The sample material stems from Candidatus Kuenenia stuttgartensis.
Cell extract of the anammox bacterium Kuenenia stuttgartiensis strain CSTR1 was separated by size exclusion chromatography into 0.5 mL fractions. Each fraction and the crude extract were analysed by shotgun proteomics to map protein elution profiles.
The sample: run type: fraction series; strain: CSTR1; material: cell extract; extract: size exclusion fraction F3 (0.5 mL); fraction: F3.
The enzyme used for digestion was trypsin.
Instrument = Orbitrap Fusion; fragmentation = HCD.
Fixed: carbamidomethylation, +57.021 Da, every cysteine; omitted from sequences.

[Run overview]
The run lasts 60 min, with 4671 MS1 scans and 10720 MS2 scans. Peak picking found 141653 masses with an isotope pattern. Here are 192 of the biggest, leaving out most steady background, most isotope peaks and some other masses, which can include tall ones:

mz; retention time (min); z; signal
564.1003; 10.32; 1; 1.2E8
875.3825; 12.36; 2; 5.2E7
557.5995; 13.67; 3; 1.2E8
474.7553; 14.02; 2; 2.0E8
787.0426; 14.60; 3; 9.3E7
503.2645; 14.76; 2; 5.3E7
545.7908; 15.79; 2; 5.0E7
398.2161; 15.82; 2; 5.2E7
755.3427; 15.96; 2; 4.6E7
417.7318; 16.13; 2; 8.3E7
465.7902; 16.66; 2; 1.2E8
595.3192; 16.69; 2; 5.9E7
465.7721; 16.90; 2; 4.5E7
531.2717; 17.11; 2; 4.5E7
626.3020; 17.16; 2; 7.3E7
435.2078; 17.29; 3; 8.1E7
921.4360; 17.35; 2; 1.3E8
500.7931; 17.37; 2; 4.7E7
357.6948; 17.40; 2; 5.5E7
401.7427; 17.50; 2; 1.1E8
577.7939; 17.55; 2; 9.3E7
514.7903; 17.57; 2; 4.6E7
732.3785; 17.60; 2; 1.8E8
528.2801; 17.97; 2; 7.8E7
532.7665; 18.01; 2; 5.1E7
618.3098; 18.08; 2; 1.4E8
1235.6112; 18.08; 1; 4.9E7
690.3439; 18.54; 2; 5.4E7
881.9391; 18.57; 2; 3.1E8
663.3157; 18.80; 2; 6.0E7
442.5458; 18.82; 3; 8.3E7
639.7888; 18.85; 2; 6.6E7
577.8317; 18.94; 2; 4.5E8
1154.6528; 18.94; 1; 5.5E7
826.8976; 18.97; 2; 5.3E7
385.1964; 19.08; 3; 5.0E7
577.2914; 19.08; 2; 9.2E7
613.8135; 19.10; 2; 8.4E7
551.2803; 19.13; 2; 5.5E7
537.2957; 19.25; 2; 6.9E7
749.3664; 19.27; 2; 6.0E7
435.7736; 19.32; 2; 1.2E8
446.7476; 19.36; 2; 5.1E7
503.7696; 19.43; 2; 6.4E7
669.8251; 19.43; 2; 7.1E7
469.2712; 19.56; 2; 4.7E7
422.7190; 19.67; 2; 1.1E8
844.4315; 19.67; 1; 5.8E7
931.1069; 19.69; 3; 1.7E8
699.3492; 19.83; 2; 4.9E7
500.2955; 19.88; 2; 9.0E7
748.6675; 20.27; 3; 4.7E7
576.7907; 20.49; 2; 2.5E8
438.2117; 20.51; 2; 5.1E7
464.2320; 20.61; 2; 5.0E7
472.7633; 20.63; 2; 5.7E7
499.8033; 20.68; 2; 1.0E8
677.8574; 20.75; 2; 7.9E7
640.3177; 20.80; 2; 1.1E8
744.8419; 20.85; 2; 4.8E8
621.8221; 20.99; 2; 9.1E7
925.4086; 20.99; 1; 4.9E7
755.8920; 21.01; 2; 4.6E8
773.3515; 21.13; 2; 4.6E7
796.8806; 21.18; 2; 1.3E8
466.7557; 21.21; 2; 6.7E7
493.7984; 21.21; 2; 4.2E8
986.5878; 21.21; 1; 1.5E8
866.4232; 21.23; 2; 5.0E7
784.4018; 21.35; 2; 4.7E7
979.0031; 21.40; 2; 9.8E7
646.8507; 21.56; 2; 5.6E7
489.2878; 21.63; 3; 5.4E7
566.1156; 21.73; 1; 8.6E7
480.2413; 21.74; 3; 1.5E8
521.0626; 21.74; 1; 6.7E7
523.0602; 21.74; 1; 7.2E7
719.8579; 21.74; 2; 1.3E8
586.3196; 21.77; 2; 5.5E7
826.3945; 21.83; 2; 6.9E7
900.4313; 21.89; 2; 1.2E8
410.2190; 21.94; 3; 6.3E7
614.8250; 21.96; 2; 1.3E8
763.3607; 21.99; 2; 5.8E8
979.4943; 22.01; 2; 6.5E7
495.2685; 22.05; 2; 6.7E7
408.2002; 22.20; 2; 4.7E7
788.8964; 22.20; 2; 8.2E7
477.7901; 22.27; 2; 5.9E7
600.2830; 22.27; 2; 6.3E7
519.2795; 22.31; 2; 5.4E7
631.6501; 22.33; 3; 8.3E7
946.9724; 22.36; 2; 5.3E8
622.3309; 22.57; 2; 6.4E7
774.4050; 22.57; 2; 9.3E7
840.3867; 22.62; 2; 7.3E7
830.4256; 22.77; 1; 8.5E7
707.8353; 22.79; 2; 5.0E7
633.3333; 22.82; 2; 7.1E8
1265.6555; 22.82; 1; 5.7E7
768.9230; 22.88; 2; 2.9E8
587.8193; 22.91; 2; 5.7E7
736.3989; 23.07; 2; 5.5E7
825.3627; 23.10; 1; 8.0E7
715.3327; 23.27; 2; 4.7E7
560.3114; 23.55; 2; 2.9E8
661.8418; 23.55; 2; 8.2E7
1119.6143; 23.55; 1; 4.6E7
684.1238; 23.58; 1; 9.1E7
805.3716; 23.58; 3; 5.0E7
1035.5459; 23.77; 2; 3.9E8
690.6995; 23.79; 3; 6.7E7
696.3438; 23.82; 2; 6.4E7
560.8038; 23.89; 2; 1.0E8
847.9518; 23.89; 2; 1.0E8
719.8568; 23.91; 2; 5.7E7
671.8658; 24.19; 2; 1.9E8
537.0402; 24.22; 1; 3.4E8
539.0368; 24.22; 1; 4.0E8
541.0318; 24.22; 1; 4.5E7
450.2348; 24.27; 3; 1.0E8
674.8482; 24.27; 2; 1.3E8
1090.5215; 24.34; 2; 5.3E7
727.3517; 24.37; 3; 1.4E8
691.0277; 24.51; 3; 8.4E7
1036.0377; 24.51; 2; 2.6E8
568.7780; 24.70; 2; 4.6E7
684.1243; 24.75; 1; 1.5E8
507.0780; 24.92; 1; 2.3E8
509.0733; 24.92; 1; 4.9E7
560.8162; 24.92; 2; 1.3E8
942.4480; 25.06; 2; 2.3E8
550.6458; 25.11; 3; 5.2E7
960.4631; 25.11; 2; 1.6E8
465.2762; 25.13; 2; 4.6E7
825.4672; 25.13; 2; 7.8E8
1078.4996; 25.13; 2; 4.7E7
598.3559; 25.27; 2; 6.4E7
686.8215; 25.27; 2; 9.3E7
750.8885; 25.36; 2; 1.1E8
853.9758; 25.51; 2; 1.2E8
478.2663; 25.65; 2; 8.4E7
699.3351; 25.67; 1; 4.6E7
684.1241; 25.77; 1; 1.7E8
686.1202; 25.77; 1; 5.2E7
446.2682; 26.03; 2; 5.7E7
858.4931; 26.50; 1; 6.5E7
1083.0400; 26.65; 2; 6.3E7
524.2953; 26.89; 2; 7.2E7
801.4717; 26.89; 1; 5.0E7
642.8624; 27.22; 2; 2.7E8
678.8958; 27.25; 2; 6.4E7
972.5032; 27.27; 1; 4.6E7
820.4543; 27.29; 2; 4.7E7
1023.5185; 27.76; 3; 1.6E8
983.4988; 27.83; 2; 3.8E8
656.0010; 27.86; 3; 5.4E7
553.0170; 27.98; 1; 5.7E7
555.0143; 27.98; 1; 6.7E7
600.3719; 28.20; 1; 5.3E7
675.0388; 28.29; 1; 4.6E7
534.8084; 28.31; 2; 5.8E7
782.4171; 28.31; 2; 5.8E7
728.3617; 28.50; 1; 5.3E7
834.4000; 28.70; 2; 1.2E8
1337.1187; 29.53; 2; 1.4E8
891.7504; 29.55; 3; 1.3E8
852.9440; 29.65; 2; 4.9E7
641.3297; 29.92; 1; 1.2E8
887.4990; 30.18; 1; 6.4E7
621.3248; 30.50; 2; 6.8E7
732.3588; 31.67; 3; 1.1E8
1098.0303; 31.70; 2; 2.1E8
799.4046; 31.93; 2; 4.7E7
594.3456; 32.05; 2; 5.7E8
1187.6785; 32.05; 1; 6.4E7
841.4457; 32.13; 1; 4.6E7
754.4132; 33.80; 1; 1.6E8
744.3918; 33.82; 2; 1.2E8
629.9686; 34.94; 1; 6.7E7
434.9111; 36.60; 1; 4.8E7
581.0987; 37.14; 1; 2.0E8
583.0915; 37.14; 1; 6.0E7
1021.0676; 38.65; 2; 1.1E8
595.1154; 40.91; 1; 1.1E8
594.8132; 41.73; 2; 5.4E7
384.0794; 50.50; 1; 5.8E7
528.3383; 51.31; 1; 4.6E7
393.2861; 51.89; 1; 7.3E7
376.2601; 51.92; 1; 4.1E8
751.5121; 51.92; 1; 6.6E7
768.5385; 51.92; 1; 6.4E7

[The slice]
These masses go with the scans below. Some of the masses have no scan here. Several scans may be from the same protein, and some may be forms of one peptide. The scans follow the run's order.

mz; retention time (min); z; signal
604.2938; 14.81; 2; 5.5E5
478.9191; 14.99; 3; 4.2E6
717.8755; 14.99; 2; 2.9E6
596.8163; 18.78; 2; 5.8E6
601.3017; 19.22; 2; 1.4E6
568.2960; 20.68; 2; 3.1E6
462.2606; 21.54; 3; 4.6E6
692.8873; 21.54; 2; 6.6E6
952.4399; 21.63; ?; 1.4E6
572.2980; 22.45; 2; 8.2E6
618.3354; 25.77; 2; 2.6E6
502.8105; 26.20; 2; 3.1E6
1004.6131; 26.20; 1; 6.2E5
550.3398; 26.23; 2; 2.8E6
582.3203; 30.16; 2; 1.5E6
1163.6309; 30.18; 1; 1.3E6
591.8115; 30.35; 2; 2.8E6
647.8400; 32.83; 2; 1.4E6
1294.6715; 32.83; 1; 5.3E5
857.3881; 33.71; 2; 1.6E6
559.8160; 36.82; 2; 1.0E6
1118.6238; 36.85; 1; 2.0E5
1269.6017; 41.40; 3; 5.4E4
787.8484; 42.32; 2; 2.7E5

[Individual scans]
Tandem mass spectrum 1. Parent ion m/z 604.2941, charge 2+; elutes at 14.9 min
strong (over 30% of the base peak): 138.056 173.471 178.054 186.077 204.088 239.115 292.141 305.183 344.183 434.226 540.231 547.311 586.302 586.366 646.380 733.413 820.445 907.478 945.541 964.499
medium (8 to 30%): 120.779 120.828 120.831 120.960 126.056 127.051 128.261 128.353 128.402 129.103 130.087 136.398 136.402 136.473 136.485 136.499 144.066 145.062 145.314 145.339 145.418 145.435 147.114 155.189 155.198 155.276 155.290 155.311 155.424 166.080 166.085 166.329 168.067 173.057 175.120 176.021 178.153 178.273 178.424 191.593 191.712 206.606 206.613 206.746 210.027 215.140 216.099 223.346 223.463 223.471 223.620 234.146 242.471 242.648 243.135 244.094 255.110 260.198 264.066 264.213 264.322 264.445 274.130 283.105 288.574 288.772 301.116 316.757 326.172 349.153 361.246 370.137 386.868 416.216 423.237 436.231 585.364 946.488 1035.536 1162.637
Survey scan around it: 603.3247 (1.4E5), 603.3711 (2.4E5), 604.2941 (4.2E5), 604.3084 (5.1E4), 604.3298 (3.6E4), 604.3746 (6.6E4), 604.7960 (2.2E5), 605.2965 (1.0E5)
Assigned peaks: 147.114 [y_1], 234.146 [y_2], 305.183 [y_3], 434.226 [y_4], 547.311 [y_5], 646.380 [y_6], 733.413 [y_7], 820.445 [y_8], 907.478 [y_9], 964.499 [y_10], 1035.536 [y_11], 173.057 [b_2], 244.094 [b_3], 301.116 [b_4], 129.103 [y_1-H2O], 130.087 [y_1-NH3], 416.216 [y_4-H2O], 946.488 [y_10-H2O], 283.105 [b_4-H2O], 370.137 [b_5-H2O], 145.062 [a_2], 216.099 [a_3]
Peptide: GDAGSSSVIEASK (confident, 99%)
Protein: DUF5666 domain-containing protein (kustb0227, Q1PUR1, Kuenenia stuttgartiensis)

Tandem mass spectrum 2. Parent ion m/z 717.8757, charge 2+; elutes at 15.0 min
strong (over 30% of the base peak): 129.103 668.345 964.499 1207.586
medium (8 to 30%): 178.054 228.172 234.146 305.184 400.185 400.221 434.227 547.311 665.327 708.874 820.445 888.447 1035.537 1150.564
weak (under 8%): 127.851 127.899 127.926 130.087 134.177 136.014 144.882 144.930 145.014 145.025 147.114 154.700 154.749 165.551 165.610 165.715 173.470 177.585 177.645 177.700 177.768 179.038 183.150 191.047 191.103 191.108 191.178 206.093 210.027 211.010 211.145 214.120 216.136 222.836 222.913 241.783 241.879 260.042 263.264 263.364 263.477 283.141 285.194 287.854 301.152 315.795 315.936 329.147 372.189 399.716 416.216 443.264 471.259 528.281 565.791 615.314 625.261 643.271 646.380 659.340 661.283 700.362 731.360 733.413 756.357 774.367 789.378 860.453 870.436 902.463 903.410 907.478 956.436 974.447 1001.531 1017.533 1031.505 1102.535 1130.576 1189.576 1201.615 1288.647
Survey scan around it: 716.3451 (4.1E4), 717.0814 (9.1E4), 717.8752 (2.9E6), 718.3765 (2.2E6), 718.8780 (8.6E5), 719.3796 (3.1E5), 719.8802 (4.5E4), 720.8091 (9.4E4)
Relative to scan 1, the neutral mass is about 227.16 Da heavier. Shared peaks include that scan's y_4, y_5, y_6, y_7, y_8, y_9, y_10 and y_11. Moved by the same mass: that scan's b_2 to 400.221 (b_4 here), b_3 to 471.259 (b_5 here), b_4 to 528.281 (b_6 here).
Assigned peaks: 147.114 [y_1], 234.146 [y_2], 305.184 [y_3], 434.227 [y_4], 547.311 [y_5], 646.380 [y_6], 733.413 [y_7], 820.445 [y_8], 907.478 [y_9], 964.499 [y_10], 1035.537 [y_11], 1150.564 [y_12], 1207.586 [y_13], 668.345 [y_14²⁺], 228.172 [b_2], 285.194 [b_3], 400.221 [b_4], 471.259 [b_5], 528.281 [b_6], 615.314 [b_7], 789.378 [b_9], 888.447 [b_10], 1001.531 [b_11], 1130.576 [b_12], 565.791 [b_12²⁺], 1201.615 [b_13], 1288.647 [b_14], 129.103 [y_1-H2O], 130.087 [y_1-NH3], 216.136 [y_2-H2O], 416.216 [y_4-H2O], 1017.533 [y_11-H2O], 1189.576 [y_13-H2O], 659.340 [y_14-H2O²⁺], 211.145 [b_2-NH3], 870.436 [b_10-H2O], 443.264 [a_5], 860.453 [a_10], 708.874 [prec-H2O²⁺], 301.152 [KGD internal], 372.189 [KGDA internal]
Peptide: VKGDAGSSSVIEASK (confident, 99%)
Protein: DUF5666 domain-containing protein (kustb0227, Q1PUR1, Kuenenia stuttgartiensis)

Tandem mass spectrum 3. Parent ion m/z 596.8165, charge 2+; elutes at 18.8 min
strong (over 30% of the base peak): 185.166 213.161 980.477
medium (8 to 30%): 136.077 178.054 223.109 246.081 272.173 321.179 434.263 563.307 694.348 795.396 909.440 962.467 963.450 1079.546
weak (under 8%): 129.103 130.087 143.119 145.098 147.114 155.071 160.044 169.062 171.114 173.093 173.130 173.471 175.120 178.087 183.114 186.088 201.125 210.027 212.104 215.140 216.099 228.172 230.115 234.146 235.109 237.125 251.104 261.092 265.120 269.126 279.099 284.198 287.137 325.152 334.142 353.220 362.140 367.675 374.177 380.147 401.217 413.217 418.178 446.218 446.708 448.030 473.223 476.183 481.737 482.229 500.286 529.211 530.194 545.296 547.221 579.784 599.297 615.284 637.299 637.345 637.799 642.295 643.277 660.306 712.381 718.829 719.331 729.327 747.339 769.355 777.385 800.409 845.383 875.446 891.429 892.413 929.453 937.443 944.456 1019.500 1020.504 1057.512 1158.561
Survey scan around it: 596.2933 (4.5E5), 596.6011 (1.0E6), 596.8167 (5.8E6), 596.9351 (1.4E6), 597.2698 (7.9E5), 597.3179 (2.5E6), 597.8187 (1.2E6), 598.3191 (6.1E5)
Assigned peaks: 147.114 [y_1], 234.146 [y_2], 321.179 [y_3], 434.263 [y_4], 563.307 [y_5], 694.348 [y_6], 795.396 [y_7], 909.440 [y_8], 980.477 [y_9], 1079.546 [y_10], 213.161 [b_2], 284.198 [b_3], 129.103 [y_1-H2O], 130.087 [y_1-NH3], 545.296 [y_5-H2O], 777.385 [y_7-H2O], 891.429 [y_8-H2O], 892.413 [y_8-NH3], 446.218 [y_8-H2O²⁺], 446.708 [y_8-NH3²⁺], 962.467 [y_9-H2O], 963.450 [y_9-NH3], 481.737 [y_9-H2O²⁺], 482.229 [y_9-NH3²⁺], 185.166 [a_2], 143.119 [VA-CO internal], 171.114 [VA internal], 173.130 [IS-CO internal], 183.114 [IS-H2O internal], 186.088 [AN internal], 201.125 [IS internal], 216.099 [NT internal], 261.092 [ME internal], 269.126 [ANT-H2O internal], 287.137 [ANT internal], 362.140 [TME internal], 374.177 [MEI internal], 418.178 [ANTM internal], 476.183 [NTME internal]
Peptide: LVANTMEISSK (confident, 99%)
Protein: DUF5666 domain-containing protein (kustb0227, Q1PUR1, Kuenenia stuttgartiensis)

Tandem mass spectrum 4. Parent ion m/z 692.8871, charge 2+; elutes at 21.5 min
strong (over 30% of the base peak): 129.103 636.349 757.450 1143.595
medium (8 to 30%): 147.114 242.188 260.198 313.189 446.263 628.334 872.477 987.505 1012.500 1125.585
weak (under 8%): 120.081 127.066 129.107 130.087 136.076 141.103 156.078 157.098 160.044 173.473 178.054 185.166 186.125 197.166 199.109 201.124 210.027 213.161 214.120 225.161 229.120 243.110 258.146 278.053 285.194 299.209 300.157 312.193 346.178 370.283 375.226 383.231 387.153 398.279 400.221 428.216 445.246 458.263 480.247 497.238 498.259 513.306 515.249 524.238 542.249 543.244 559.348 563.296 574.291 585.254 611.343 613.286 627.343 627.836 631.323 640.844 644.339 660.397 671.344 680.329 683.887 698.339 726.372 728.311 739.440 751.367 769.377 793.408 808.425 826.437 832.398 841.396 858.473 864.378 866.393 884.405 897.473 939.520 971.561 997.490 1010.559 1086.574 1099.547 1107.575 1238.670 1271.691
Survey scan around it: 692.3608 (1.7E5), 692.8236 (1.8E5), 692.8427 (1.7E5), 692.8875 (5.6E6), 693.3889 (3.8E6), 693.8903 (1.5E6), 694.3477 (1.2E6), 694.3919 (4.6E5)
Assigned peaks: 147.114 [y_1], 260.198 [y_2], 375.226 [y_3], 446.263 [y_4], 559.348 [y_5], 660.397 [y_6], 757.450 [y_7], 872.477 [y_8], 987.505 [y_9], 1086.574 [y_10], 1143.595 [y_11], 1271.691 [y_12], 636.349 [y_12²⁺], 242.188 [b_2], 299.209 [b_3], 398.279 [b_4], 513.306 [b_5], 628.334 [b_6], 826.437 [b_8], 939.520 [b_9], 1010.559 [b_10], 1125.585 [b_11], 563.296 [b_11²⁺], 1238.670 [b_12], 129.103 [y_1-H2O], 130.087 [y_1-NH3], 739.440 [y_7-H2O], 627.343 [y_12-H2O²⁺], 627.836 [y_12-NH3²⁺], 225.161 [b_2-NH3], 808.425 [b_8-H2O], 1107.575 [b_11-H2O], 370.283 [a_4], 683.887 [prec-H2O²⁺], 157.098 [GV internal], 186.125 [KG internal], 199.109 [PT internal], 201.124 [DL-CO internal], 229.120 [DL internal], 285.194 [KGV internal], 300.157 [LAD internal], 312.193 [PTL internal], 383.231 [PTLA internal], 387.153 [GVDD internal], 400.221 [KGVD internal], 498.259 [PTLAD internal], 611.343 [PTLADL internal]
Peptide: IKGVDDPTLADLK (confident, 99%)
Protein: DUF5666 domain-containing protein (kustb0227, Q1PUR1, Kuenenia stuttgartiensis)

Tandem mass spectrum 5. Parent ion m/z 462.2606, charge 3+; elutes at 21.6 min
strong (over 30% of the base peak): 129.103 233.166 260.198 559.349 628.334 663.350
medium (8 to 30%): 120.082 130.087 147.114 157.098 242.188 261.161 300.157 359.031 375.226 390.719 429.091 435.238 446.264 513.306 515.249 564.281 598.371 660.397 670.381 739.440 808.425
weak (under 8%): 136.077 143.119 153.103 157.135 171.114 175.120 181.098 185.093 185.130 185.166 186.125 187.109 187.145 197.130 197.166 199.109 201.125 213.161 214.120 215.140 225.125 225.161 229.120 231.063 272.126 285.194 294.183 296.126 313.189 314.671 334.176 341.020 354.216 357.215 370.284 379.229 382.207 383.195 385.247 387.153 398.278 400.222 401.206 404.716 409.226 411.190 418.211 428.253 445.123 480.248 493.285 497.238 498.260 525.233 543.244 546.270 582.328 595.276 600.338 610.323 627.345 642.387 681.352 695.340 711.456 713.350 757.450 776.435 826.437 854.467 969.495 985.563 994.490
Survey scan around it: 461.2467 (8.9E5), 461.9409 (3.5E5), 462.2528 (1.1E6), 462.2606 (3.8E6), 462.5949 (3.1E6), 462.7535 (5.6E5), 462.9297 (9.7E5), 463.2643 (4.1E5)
The same neutral mass as scan 4, in a different charge state and at about the same time. Shared peaks include that scan's b_8, y_1, y_2, y_3, y_4, y_5, y_6 and y_7.
Assigned peaks: 147.114 [y_1], 260.198 [y_2], 375.226 [y_3], 446.264 [y_4], 559.349 [y_5], 660.397 [y_6], 757.450 [y_7], 379.229 [y_7²⁺], 242.188 [b_2], 398.278 [b_4], 513.306 [b_5], 628.334 [b_6], 314.671 [b_6²⁺], 826.437 [b_8], 129.103 [y_1-H2O], 130.087 [y_1-NH3], 357.215 [y_3-H2O], 428.253 [y_4-H2O], 642.387 [y_6-H2O], 739.440 [y_7-H2O], 854.467 [y_8-H2O], 969.495 [y_9-H2O], 627.345 [y_12-H2O²⁺], 225.161 [b_2-NH3], 610.323 [b_6-H2O], 808.425 [b_8-H2O], 404.716 [b_8-H2O²⁺], 370.284 [a_4], 600.338 [a_6], 272.126 [GVD internal], 285.194 [KGV internal], 300.157 [LAD internal], 387.153 [GVDD internal], 400.222 [KGVD internal], 401.206 [TLAD internal], 498.260 [PTLAD internal]
Peptide: IKGVDDPTLADLK (confident, 99%)
Protein: DUF5666 domain-containing protein (kustb0227, Q1PUR1, Kuenenia stuttgartiensis)

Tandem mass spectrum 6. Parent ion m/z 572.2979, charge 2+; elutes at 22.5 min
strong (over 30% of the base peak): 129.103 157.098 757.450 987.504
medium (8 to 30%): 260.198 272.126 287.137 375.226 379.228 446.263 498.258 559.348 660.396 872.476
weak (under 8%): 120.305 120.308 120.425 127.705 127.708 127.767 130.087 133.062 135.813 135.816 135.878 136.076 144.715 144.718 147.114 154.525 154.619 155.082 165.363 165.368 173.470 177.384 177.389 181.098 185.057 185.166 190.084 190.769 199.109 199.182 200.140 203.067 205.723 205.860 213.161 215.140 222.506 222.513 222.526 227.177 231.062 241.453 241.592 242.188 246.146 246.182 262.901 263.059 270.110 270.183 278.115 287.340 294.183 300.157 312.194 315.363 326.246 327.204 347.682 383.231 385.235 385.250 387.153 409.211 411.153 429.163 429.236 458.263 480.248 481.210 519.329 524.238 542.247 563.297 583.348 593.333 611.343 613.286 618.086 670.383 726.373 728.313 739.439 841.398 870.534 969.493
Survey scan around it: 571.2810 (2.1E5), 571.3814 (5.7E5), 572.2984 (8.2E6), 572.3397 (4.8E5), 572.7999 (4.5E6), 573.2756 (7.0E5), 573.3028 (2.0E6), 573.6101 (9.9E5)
Relative to scan 4, this peptide measures about 241.18 Da lighter. The peaks in common include scan 4's y_2, y_3, y_4, y_5, y_6, y_7, y_8 and y_9. Moved by the same mass: that scan's b_4 to 157.098 (b_2 here), b_5 to 272.126 (b_3 here), b_6 to 387.153 (b_4 here).
Assigned peaks: 147.114 [y_1], 260.198 [y_2], 375.226 [y_3], 446.263 [y_4], 559.348 [y_5], 660.396 [y_6], 757.450 [y_7], 379.228 [y_7²⁺], 872.476 [y_8], 987.504 [y_9], 157.098 [b_2], 272.126 [b_3], 387.153 [b_4], 130.087 [y_1-NH3], 242.188 [y_2-H2O], 429.236 [y_4-NH3], 739.439 [y_7-H2O], 969.493 [y_9-H2O], 129.103 [a_2], 563.297 [prec-H2O²⁺], 181.098 [PT-H2O internal], 199.109 [PT internal], 203.067 [DD-CO internal], 215.140 [TL internal], 231.062 [DD internal], 294.183 [PTL-H2O internal], 300.157 [LAD internal], 312.194 [PTL internal], 383.231 [PTLA internal], 429.163 [DDPT internal], 498.258 [PTLAD internal], 611.343 [PTLADL internal]
Peptide: GVDDPTLADLK (confident, 99%)
Protein: DUF5666 domain-containing protein (kustb0227, Q1PUR1, Kuenenia stuttgartiensis)

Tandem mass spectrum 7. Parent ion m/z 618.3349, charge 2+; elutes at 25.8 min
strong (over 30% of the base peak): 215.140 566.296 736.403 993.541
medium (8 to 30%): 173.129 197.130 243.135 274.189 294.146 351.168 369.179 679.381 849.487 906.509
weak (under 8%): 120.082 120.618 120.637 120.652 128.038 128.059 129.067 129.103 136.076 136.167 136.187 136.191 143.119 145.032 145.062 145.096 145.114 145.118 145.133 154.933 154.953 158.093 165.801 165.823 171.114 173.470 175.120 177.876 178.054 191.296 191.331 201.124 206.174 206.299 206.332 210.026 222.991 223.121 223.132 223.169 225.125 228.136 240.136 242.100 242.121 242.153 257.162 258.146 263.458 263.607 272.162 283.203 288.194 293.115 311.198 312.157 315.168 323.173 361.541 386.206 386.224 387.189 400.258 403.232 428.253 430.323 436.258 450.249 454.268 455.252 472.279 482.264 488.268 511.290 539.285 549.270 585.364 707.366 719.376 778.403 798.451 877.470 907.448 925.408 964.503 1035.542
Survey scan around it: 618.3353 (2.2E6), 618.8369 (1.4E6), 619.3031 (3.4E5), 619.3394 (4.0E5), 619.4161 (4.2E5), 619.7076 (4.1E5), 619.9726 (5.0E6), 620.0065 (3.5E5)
Assigned peaks: 175.120 [y_1], 274.189 [y_2], 403.232 [y_3], 566.296 [y_4], 679.381 [y_5], 736.403 [y_6], 849.487 [y_7], 906.509 [y_8], 993.541 [y_9], 243.135 [b_2], 387.189 [b_4], 158.093 [y_1-NH3], 257.162 [y_2-NH3], 386.206 [y_3-NH3], 549.270 [y_4-NH3], 719.376 [y_6-NH3], 488.268 [y_9-H2O²⁺], 225.125 [b_2-H2O], 312.157 [b_3-H2O], 369.179 [b_4-H2O], 482.264 [b_5-H2O], 539.285 [b_6-H2O], 215.140 [a_2], 143.119 [GL-CO internal], 145.062 [SG internal], 171.114 [GL internal], 173.129 [LS-CO internal], 201.124 [LS internal], 228.136 [GLG internal], 240.136 [LSG-H2O internal], 258.146 [LSG internal], 293.115 [YE internal], 315.168 [SGLG internal], 136.076 [imm. Y]
Peptide: ELSGLGIYEVR (confident, 99%)
Protein: Penicillin-binding protein activator LpoB (KsCSTR_19860, Q1Q2L7, Kuenenia stuttgartiensis)

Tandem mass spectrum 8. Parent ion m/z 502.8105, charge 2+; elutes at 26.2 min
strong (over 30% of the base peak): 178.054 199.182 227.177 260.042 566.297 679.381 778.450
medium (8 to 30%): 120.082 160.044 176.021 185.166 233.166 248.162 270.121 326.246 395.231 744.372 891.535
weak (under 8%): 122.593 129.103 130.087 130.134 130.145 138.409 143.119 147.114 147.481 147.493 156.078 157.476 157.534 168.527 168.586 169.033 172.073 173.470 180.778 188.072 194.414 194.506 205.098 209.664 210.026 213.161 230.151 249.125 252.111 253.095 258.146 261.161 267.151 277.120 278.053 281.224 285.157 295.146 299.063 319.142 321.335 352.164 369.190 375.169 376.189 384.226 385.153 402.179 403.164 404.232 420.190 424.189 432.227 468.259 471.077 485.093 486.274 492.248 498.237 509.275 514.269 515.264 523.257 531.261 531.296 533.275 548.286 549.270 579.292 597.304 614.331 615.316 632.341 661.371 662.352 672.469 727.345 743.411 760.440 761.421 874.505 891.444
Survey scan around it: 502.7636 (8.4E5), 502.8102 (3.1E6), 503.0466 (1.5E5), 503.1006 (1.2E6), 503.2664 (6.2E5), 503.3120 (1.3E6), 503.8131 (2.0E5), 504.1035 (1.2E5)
Assigned peaks: 147.114 [y_1], 248.162 [y_2], 395.231 [y_3], 509.275 [y_4], 566.297 [y_5], 679.381 [y_6], 778.450 [y_7], 891.535 [y_8], 227.177 [b_2], 326.246 [b_3], 129.103 [y_1-H2O], 130.087 [y_1-NH3], 230.151 [y_2-H2O], 492.248 [y_4-NH3], 548.286 [y_5-H2O], 549.270 [y_5-NH3], 661.371 [y_6-H2O], 662.352 [y_6-NH3], 760.440 [y_7-H2O], 761.421 [y_7-NH3], 874.505 [y_8-NH3], 199.182 [a_2], 172.073 [GN internal], 185.166 [LV-CO internal], 213.161 [LV internal], 249.125 [FT internal], 285.157 [LGN internal], 319.142 [GNF internal], 384.226 [VLGN internal], 420.190 [GNFT internal], 432.227 [LGNF internal], 120.082 [imm. F]
Peptide: ILVLGNFTK (confident, 99%)
Protein: NAD kinase (ppnK, Q1PV53, Kuenenia stuttgartiensis)

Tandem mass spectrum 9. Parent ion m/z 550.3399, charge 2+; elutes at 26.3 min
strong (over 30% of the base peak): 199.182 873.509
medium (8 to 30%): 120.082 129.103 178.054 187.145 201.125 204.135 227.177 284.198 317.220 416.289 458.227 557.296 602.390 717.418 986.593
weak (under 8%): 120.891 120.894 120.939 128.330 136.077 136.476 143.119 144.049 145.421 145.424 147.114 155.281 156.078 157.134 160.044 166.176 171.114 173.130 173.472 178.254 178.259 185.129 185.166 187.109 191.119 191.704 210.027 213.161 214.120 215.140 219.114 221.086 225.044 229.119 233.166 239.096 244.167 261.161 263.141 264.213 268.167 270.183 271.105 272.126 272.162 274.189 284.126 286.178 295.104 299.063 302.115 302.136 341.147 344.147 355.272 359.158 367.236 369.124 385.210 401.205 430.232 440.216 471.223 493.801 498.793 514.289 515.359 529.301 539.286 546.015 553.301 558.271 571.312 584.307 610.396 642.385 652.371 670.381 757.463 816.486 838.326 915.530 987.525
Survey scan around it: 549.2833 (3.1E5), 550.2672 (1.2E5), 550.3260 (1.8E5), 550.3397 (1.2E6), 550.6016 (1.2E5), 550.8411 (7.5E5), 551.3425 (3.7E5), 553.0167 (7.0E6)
Assigned peaks: 147.114 [y_1], 204.135 [y_2], 317.220 [y_3], 416.289 [y_4], 515.359 [y_5], 602.390 [y_6], 717.418 [y_7], 816.486 [y_8], 873.509 [y_9], 986.593 [y_10], 493.801 [y_10²⁺], 227.177 [b_2], 284.198 [b_3], 129.103 [y_1-H2O], 187.109 [y_2-NH3], 199.182 [a_2], 143.119 [LG-CO internal], 171.114 [LG internal], 185.166 [VI-CO internal], 213.161 [VI internal], 268.167 [SVV-H2O internal], 270.183 [LGV internal], 272.126 [GVD internal], 284.126 [VDS-H2O internal], 286.178 [SVV internal], 302.136 [VDS internal], 359.158 [GVDS internal], 385.210 [LGVD internal], 401.205 [VDSV internal]
Peptide: LLGVDSVVIGK (confident, 99%)
Protein: Penicillin-binding protein activator LpoB (KsCSTR_19860, Q1Q2L7, Kuenenia stuttgartiensis)
Probable co-eluting peptide: LDDFPVGIPK [z=2] - 229.119 [b_2], 244.167 [y_2], 344.147 [b_3], 610.396 [y_6], 757.463 [y_7], 987.525 [y_9]

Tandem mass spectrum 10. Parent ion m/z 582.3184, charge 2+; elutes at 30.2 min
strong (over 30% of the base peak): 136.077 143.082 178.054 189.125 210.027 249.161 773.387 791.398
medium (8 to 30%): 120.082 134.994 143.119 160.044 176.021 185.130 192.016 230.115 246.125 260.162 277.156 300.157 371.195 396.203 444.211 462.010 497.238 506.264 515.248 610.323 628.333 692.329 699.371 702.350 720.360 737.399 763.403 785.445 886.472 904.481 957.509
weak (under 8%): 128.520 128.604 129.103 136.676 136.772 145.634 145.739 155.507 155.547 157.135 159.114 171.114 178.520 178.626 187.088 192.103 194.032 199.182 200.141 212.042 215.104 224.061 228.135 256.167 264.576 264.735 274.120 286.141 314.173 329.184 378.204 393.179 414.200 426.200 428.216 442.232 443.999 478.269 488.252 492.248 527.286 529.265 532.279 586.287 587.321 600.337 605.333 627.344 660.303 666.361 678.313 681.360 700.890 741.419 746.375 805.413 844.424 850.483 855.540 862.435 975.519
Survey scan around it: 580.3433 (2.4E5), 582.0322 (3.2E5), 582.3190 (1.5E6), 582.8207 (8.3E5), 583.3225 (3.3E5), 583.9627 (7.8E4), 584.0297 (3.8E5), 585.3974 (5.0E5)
Assigned peaks: 189.125 [y_2], 260.162 [y_3], 277.156 [b_2], 378.204 [b_3], 506.264 [b_5], 605.333 [b_6], 720.360 [b_7], 791.398 [b_8], 904.481 [b_9], 975.519 [b_10], 171.114 [y_2-H2O], 488.252 [b_5-H2O], 587.321 [b_6-H2O], 702.350 [b_7-H2O], 773.387 [b_8-H2O], 886.472 [b_9-H2O], 957.509 [b_10-H2O], 249.161 [a_2], 478.269 [a_5], 763.403 [a_8], 228.135 [GAV internal], 230.115 [TGA internal], 256.167 [AIA internal], 286.141 [AVD internal], 300.157 [DAI internal], 329.184 [TGAV internal], 371.195 [DAIA internal], 393.179 [YTGA internal], 136.077 [imm. Y]
Peptide: LYTGAVDAIAAV (confident, 99%)
Protein: Formate/nitrite transporter family protein (focA, Q1Q1C7, Kuenenia stuttgartiensis)

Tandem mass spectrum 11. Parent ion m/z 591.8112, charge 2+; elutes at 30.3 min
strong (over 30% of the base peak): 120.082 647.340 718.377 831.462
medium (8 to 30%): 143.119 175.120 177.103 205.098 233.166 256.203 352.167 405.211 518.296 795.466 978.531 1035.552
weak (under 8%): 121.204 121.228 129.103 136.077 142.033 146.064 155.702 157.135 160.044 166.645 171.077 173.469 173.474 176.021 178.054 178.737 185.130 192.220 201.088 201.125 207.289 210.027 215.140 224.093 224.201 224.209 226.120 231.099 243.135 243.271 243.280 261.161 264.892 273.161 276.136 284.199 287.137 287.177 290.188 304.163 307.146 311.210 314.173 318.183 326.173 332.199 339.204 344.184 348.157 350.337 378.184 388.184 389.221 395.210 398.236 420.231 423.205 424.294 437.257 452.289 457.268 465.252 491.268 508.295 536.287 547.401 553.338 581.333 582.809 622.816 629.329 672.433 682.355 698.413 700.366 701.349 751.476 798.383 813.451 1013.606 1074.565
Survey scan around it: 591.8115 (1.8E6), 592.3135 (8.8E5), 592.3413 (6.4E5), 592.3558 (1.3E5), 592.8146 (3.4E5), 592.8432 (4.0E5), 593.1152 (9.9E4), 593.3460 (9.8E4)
Assigned peaks: 175.120 [y_1], 304.163 [y_2], 405.211 [y_3], 518.296 [y_4], 647.340 [y_5], 718.377 [y_6], 831.462 [y_7], 978.531 [y_8], 1035.552 [y_9], 205.098 [b_2], 352.167 [b_3], 465.252 [b_4], 536.287 [b_5], 287.137 [y_2-NH3], 388.184 [y_3-NH3], 629.329 [y_5-H2O], 700.366 [y_6-H2O], 701.349 [y_6-NH3], 813.451 [y_7-H2O], 177.103 [a_2], 437.257 [a_4], 508.295 [a_5], 582.809 [prec-H2O²⁺], 157.135 [LA-CO internal], 185.130 [LA internal], 201.088 [AE internal], 215.140 [IT internal], 231.099 [TE internal], 233.166 [FL-CO internal], 243.135 [EI internal], 261.161 [FL internal], 314.173 [LAE internal], 318.183 [GFL internal], 326.173 [EIT-H2O internal], 332.199 [FLA internal], 344.184 [EIT internal], 389.221 [GFLA internal], 120.082 [imm. F]
Peptide: FGFLAEITER (confident, 99%)
Protein: NAD kinase (ppnK, Q1PV53, Kuenenia stuttgartiensis)

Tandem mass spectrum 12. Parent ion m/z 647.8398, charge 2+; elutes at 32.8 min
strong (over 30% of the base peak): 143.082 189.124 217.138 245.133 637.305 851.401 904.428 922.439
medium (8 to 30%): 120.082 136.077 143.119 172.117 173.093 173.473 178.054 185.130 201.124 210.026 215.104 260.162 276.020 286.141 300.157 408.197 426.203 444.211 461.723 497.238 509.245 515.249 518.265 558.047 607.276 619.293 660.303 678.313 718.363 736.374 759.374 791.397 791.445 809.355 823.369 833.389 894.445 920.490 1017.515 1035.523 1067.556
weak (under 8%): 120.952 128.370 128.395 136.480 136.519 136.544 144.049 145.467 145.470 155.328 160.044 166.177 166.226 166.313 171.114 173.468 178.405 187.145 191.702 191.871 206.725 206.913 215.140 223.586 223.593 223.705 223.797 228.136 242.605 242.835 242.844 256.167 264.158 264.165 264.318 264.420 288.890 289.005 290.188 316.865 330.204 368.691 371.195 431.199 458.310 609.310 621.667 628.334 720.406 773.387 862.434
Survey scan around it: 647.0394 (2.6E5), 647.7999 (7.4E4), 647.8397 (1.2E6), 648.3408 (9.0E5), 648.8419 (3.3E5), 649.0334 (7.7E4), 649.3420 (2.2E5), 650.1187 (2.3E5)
Compared with scan 10, this peptide measures about 131.04 Da heavier. The peaks in common include scan 10's y_2 and y_3. Shifted by that mass: that scan's b_2 to 408.197 (b_3 here), b_3 to 509.245 (b_4 here), b_5 to 637.305 (b_6 here), b_6 to 736.374 (b_7 here), b_7 to 851.401 (b_8 here).
Assigned peaks: 189.124 [y_2], 260.162 [y_3], 245.133 [b_2], 408.197 [b_3], 509.245 [b_4], 637.305 [b_6], 736.374 [b_7], 851.401 [b_8], 922.439 [b_9], 1035.523 [b_10], 171.114 [y_2-H2O], 619.293 [b_6-H2O], 718.363 [b_7-H2O], 833.389 [b_8-H2O], 904.428 [b_9-H2O], 1017.515 [b_10-H2O], 217.138 [a_2], 609.310 [a_6], 894.445 [a_9], 143.082 [AA internal], 185.130 [AI internal], 215.104 [VD internal], 228.136 [GAV internal], 256.167 [AIA internal], 286.141 [AVD internal], 300.157 [DAI internal], 371.195 [DAIA internal], 136.077 [imm. Y]
Peptide: MLYTGAVDAIAAV (confident, 99%)
Protein: Formate/nitrite transporter family protein (focA, Q1Q1C7, Kuenenia stuttgartiensis)

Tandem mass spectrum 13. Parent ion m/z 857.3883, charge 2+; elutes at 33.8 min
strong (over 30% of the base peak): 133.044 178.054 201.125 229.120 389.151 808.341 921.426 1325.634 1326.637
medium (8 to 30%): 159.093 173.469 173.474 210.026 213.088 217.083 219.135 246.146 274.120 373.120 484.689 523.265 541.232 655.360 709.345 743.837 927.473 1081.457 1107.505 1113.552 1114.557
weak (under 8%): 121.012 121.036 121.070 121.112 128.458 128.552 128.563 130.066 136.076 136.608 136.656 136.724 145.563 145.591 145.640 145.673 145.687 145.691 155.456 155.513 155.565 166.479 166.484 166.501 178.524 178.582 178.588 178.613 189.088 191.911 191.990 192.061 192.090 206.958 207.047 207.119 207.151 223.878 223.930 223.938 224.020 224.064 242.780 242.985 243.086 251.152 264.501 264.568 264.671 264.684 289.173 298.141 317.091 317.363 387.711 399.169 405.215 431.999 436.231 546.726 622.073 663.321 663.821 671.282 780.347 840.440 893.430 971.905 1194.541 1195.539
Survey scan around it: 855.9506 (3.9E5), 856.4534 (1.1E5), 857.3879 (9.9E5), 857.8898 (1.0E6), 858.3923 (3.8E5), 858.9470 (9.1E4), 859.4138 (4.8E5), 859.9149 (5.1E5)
Assigned peaks: nothing assigned
Peptide: unidentified

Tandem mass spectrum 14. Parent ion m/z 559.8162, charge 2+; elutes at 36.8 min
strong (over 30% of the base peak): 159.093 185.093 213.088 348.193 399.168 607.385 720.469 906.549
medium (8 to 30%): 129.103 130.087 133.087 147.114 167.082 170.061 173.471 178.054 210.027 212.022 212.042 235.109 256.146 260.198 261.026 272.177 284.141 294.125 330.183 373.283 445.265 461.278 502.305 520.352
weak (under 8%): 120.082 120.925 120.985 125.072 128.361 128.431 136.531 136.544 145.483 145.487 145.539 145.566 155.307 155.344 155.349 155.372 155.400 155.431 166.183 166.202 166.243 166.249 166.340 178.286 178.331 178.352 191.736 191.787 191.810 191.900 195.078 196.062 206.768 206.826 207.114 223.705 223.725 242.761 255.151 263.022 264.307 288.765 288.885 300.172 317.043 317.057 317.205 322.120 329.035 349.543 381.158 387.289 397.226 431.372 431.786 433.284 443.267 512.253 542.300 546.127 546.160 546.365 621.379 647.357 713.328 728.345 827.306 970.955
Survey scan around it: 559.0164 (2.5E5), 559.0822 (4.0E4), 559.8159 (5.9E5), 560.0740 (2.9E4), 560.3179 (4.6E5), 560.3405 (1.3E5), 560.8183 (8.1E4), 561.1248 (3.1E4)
Assigned peaks: 147.114 [y_1], 260.198 [y_2], 373.283 [y_3], 520.352 [y_4], 607.385 [y_5], 720.469 [y_6], 906.549 [y_7], 502.305 [y_8²⁺], 213.088 [b_2], 399.168 [b_3], 512.253 [b_4], 129.103 [y_1-H2O], 130.087 [y_1-NH3], 445.265 [y_7-NH3²⁺], 195.078 [b_2-H2O], 381.158 [b_3-H2O], 728.345 [b_6-H2O], 185.093 [a_2], 207.114 [SF-CO internal], 235.109 [SF internal], 256.146 [PW-CO internal], 272.177 [WL-CO internal], 284.141 [PW internal], 300.172 [WL internal], 330.183 [LSF-H2O internal], 348.193 [LSF internal], 397.226 [PWL internal], 461.278 [LSFL internal], 120.082 [imm. F], 159.093 [imm. W]
Peptide: DPWLSFLLK (confident, 99%)
Protein: Formate/nitrite transporter family protein (focA, Q1Q1C7, Kuenenia stuttgartiensis)

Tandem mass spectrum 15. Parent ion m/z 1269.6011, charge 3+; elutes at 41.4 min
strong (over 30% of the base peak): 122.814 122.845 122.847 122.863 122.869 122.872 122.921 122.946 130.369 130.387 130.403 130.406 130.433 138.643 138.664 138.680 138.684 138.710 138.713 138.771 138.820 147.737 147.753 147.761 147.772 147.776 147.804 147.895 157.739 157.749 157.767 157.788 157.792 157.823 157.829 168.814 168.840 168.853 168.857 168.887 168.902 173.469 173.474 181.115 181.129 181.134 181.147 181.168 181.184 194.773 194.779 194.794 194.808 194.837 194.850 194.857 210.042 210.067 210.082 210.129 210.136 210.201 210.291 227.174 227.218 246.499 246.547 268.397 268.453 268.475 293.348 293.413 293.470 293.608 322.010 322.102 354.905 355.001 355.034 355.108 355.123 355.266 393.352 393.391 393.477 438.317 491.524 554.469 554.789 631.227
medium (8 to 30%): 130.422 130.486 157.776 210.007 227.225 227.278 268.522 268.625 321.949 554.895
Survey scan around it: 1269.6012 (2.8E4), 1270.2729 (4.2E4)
Assigned peaks: nothing assigned
Peptide: no confident match

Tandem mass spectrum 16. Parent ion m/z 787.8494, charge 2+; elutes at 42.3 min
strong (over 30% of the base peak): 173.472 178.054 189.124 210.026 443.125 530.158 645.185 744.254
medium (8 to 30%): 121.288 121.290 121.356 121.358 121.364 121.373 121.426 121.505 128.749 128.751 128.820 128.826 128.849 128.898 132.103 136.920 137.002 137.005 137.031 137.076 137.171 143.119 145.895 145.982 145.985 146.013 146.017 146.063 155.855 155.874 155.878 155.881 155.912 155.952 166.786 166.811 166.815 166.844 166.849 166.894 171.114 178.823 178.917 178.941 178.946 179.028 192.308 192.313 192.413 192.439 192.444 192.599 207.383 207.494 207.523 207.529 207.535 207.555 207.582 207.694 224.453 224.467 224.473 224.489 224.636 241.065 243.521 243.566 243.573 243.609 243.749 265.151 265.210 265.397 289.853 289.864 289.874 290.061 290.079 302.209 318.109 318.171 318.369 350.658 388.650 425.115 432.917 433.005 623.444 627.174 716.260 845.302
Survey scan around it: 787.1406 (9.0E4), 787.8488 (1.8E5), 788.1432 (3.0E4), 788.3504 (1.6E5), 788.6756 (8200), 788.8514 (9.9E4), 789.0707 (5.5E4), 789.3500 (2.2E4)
Assigned peaks: nothing assigned
Peptide: unknown

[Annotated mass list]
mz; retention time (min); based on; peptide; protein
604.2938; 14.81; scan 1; GDAGSSSVIEASK; DUF5666 domain-containing protein (Q1PUR1)
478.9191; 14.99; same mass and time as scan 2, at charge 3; VKGDAGSSSVIEASK; DUF5666 domain-containing protein (Q1PUR1)
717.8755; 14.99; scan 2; VKGDAGSSSVIEASK; DUF5666 domain-containing protein (Q1PUR1)
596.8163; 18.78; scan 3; LVANTMEISSK; DUF5666 domain-containing protein (Q1PUR1)
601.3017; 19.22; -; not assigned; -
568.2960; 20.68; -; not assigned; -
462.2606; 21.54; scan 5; IKGVDDPTLADLK; DUF5666 domain-containing protein (Q1PUR1)
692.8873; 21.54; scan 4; IKGVDDPTLADLK; DUF5666 domain-containing protein (Q1PUR1)
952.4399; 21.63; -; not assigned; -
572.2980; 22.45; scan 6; GVDDPTLADLK; DUF5666 domain-containing protein (Q1PUR1)
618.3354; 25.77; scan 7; ELSGLGIYEVR; Penicillin-binding protein activator LpoB (Q1Q2L7)
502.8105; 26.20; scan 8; ILVLGNFTK; ppnK
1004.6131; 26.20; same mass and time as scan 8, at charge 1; ILVLGNFTK; ppnK
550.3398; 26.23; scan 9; LLGVDSVVIGK; Penicillin-binding protein activator LpoB (Q1Q2L7)
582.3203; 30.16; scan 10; LYTGAVDAIAAV; focA
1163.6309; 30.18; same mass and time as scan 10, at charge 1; LYTGAVDAIAAV; focA
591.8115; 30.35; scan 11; FGFLAEITER; ppnK
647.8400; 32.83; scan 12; MLYTGAVDAIAAV; focA
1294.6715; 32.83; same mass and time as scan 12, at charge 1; MLYTGAVDAIAAV; focA
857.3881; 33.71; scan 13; not assigned; -
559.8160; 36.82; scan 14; DPWLSFLLK; focA
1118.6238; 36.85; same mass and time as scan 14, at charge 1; DPWLSFLLK; focA
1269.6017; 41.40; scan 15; not assigned; -
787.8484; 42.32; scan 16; not assigned; -

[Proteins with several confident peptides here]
- Scans 1, 2, 3, 4, 5 and 6: 5 peptides of DUF5666 domain-containing protein (kustb0227, Q1PUR1, Kuenenia stuttgartiensis). These scans cover residues 134-146, 153-167 and 240-250 of its 256 residues.
- Scans 7 and 9: 2 peptides of Penicillin-binding protein activator LpoB (KsCSTR_19860, Q1Q2L7, Kuenenia stuttgartiensis). These scans cover residues 80-90 and 121-131 of its 197 residues.
- Scans 8 and 11: 2 peptides of NAD kinase (ppnK, Q1PV53, Kuenenia stuttgartiensis). These scans cover residues 4-12 and 81-90 of its 279 residues.
- Scans 10, 12 and 14: 3 peptides of Formate/nitrite transporter family protein (focA, Q1Q1C7, Kuenenia stuttgartiensis). These scans cover residues 1-13 and 136-144 of its 300 residues.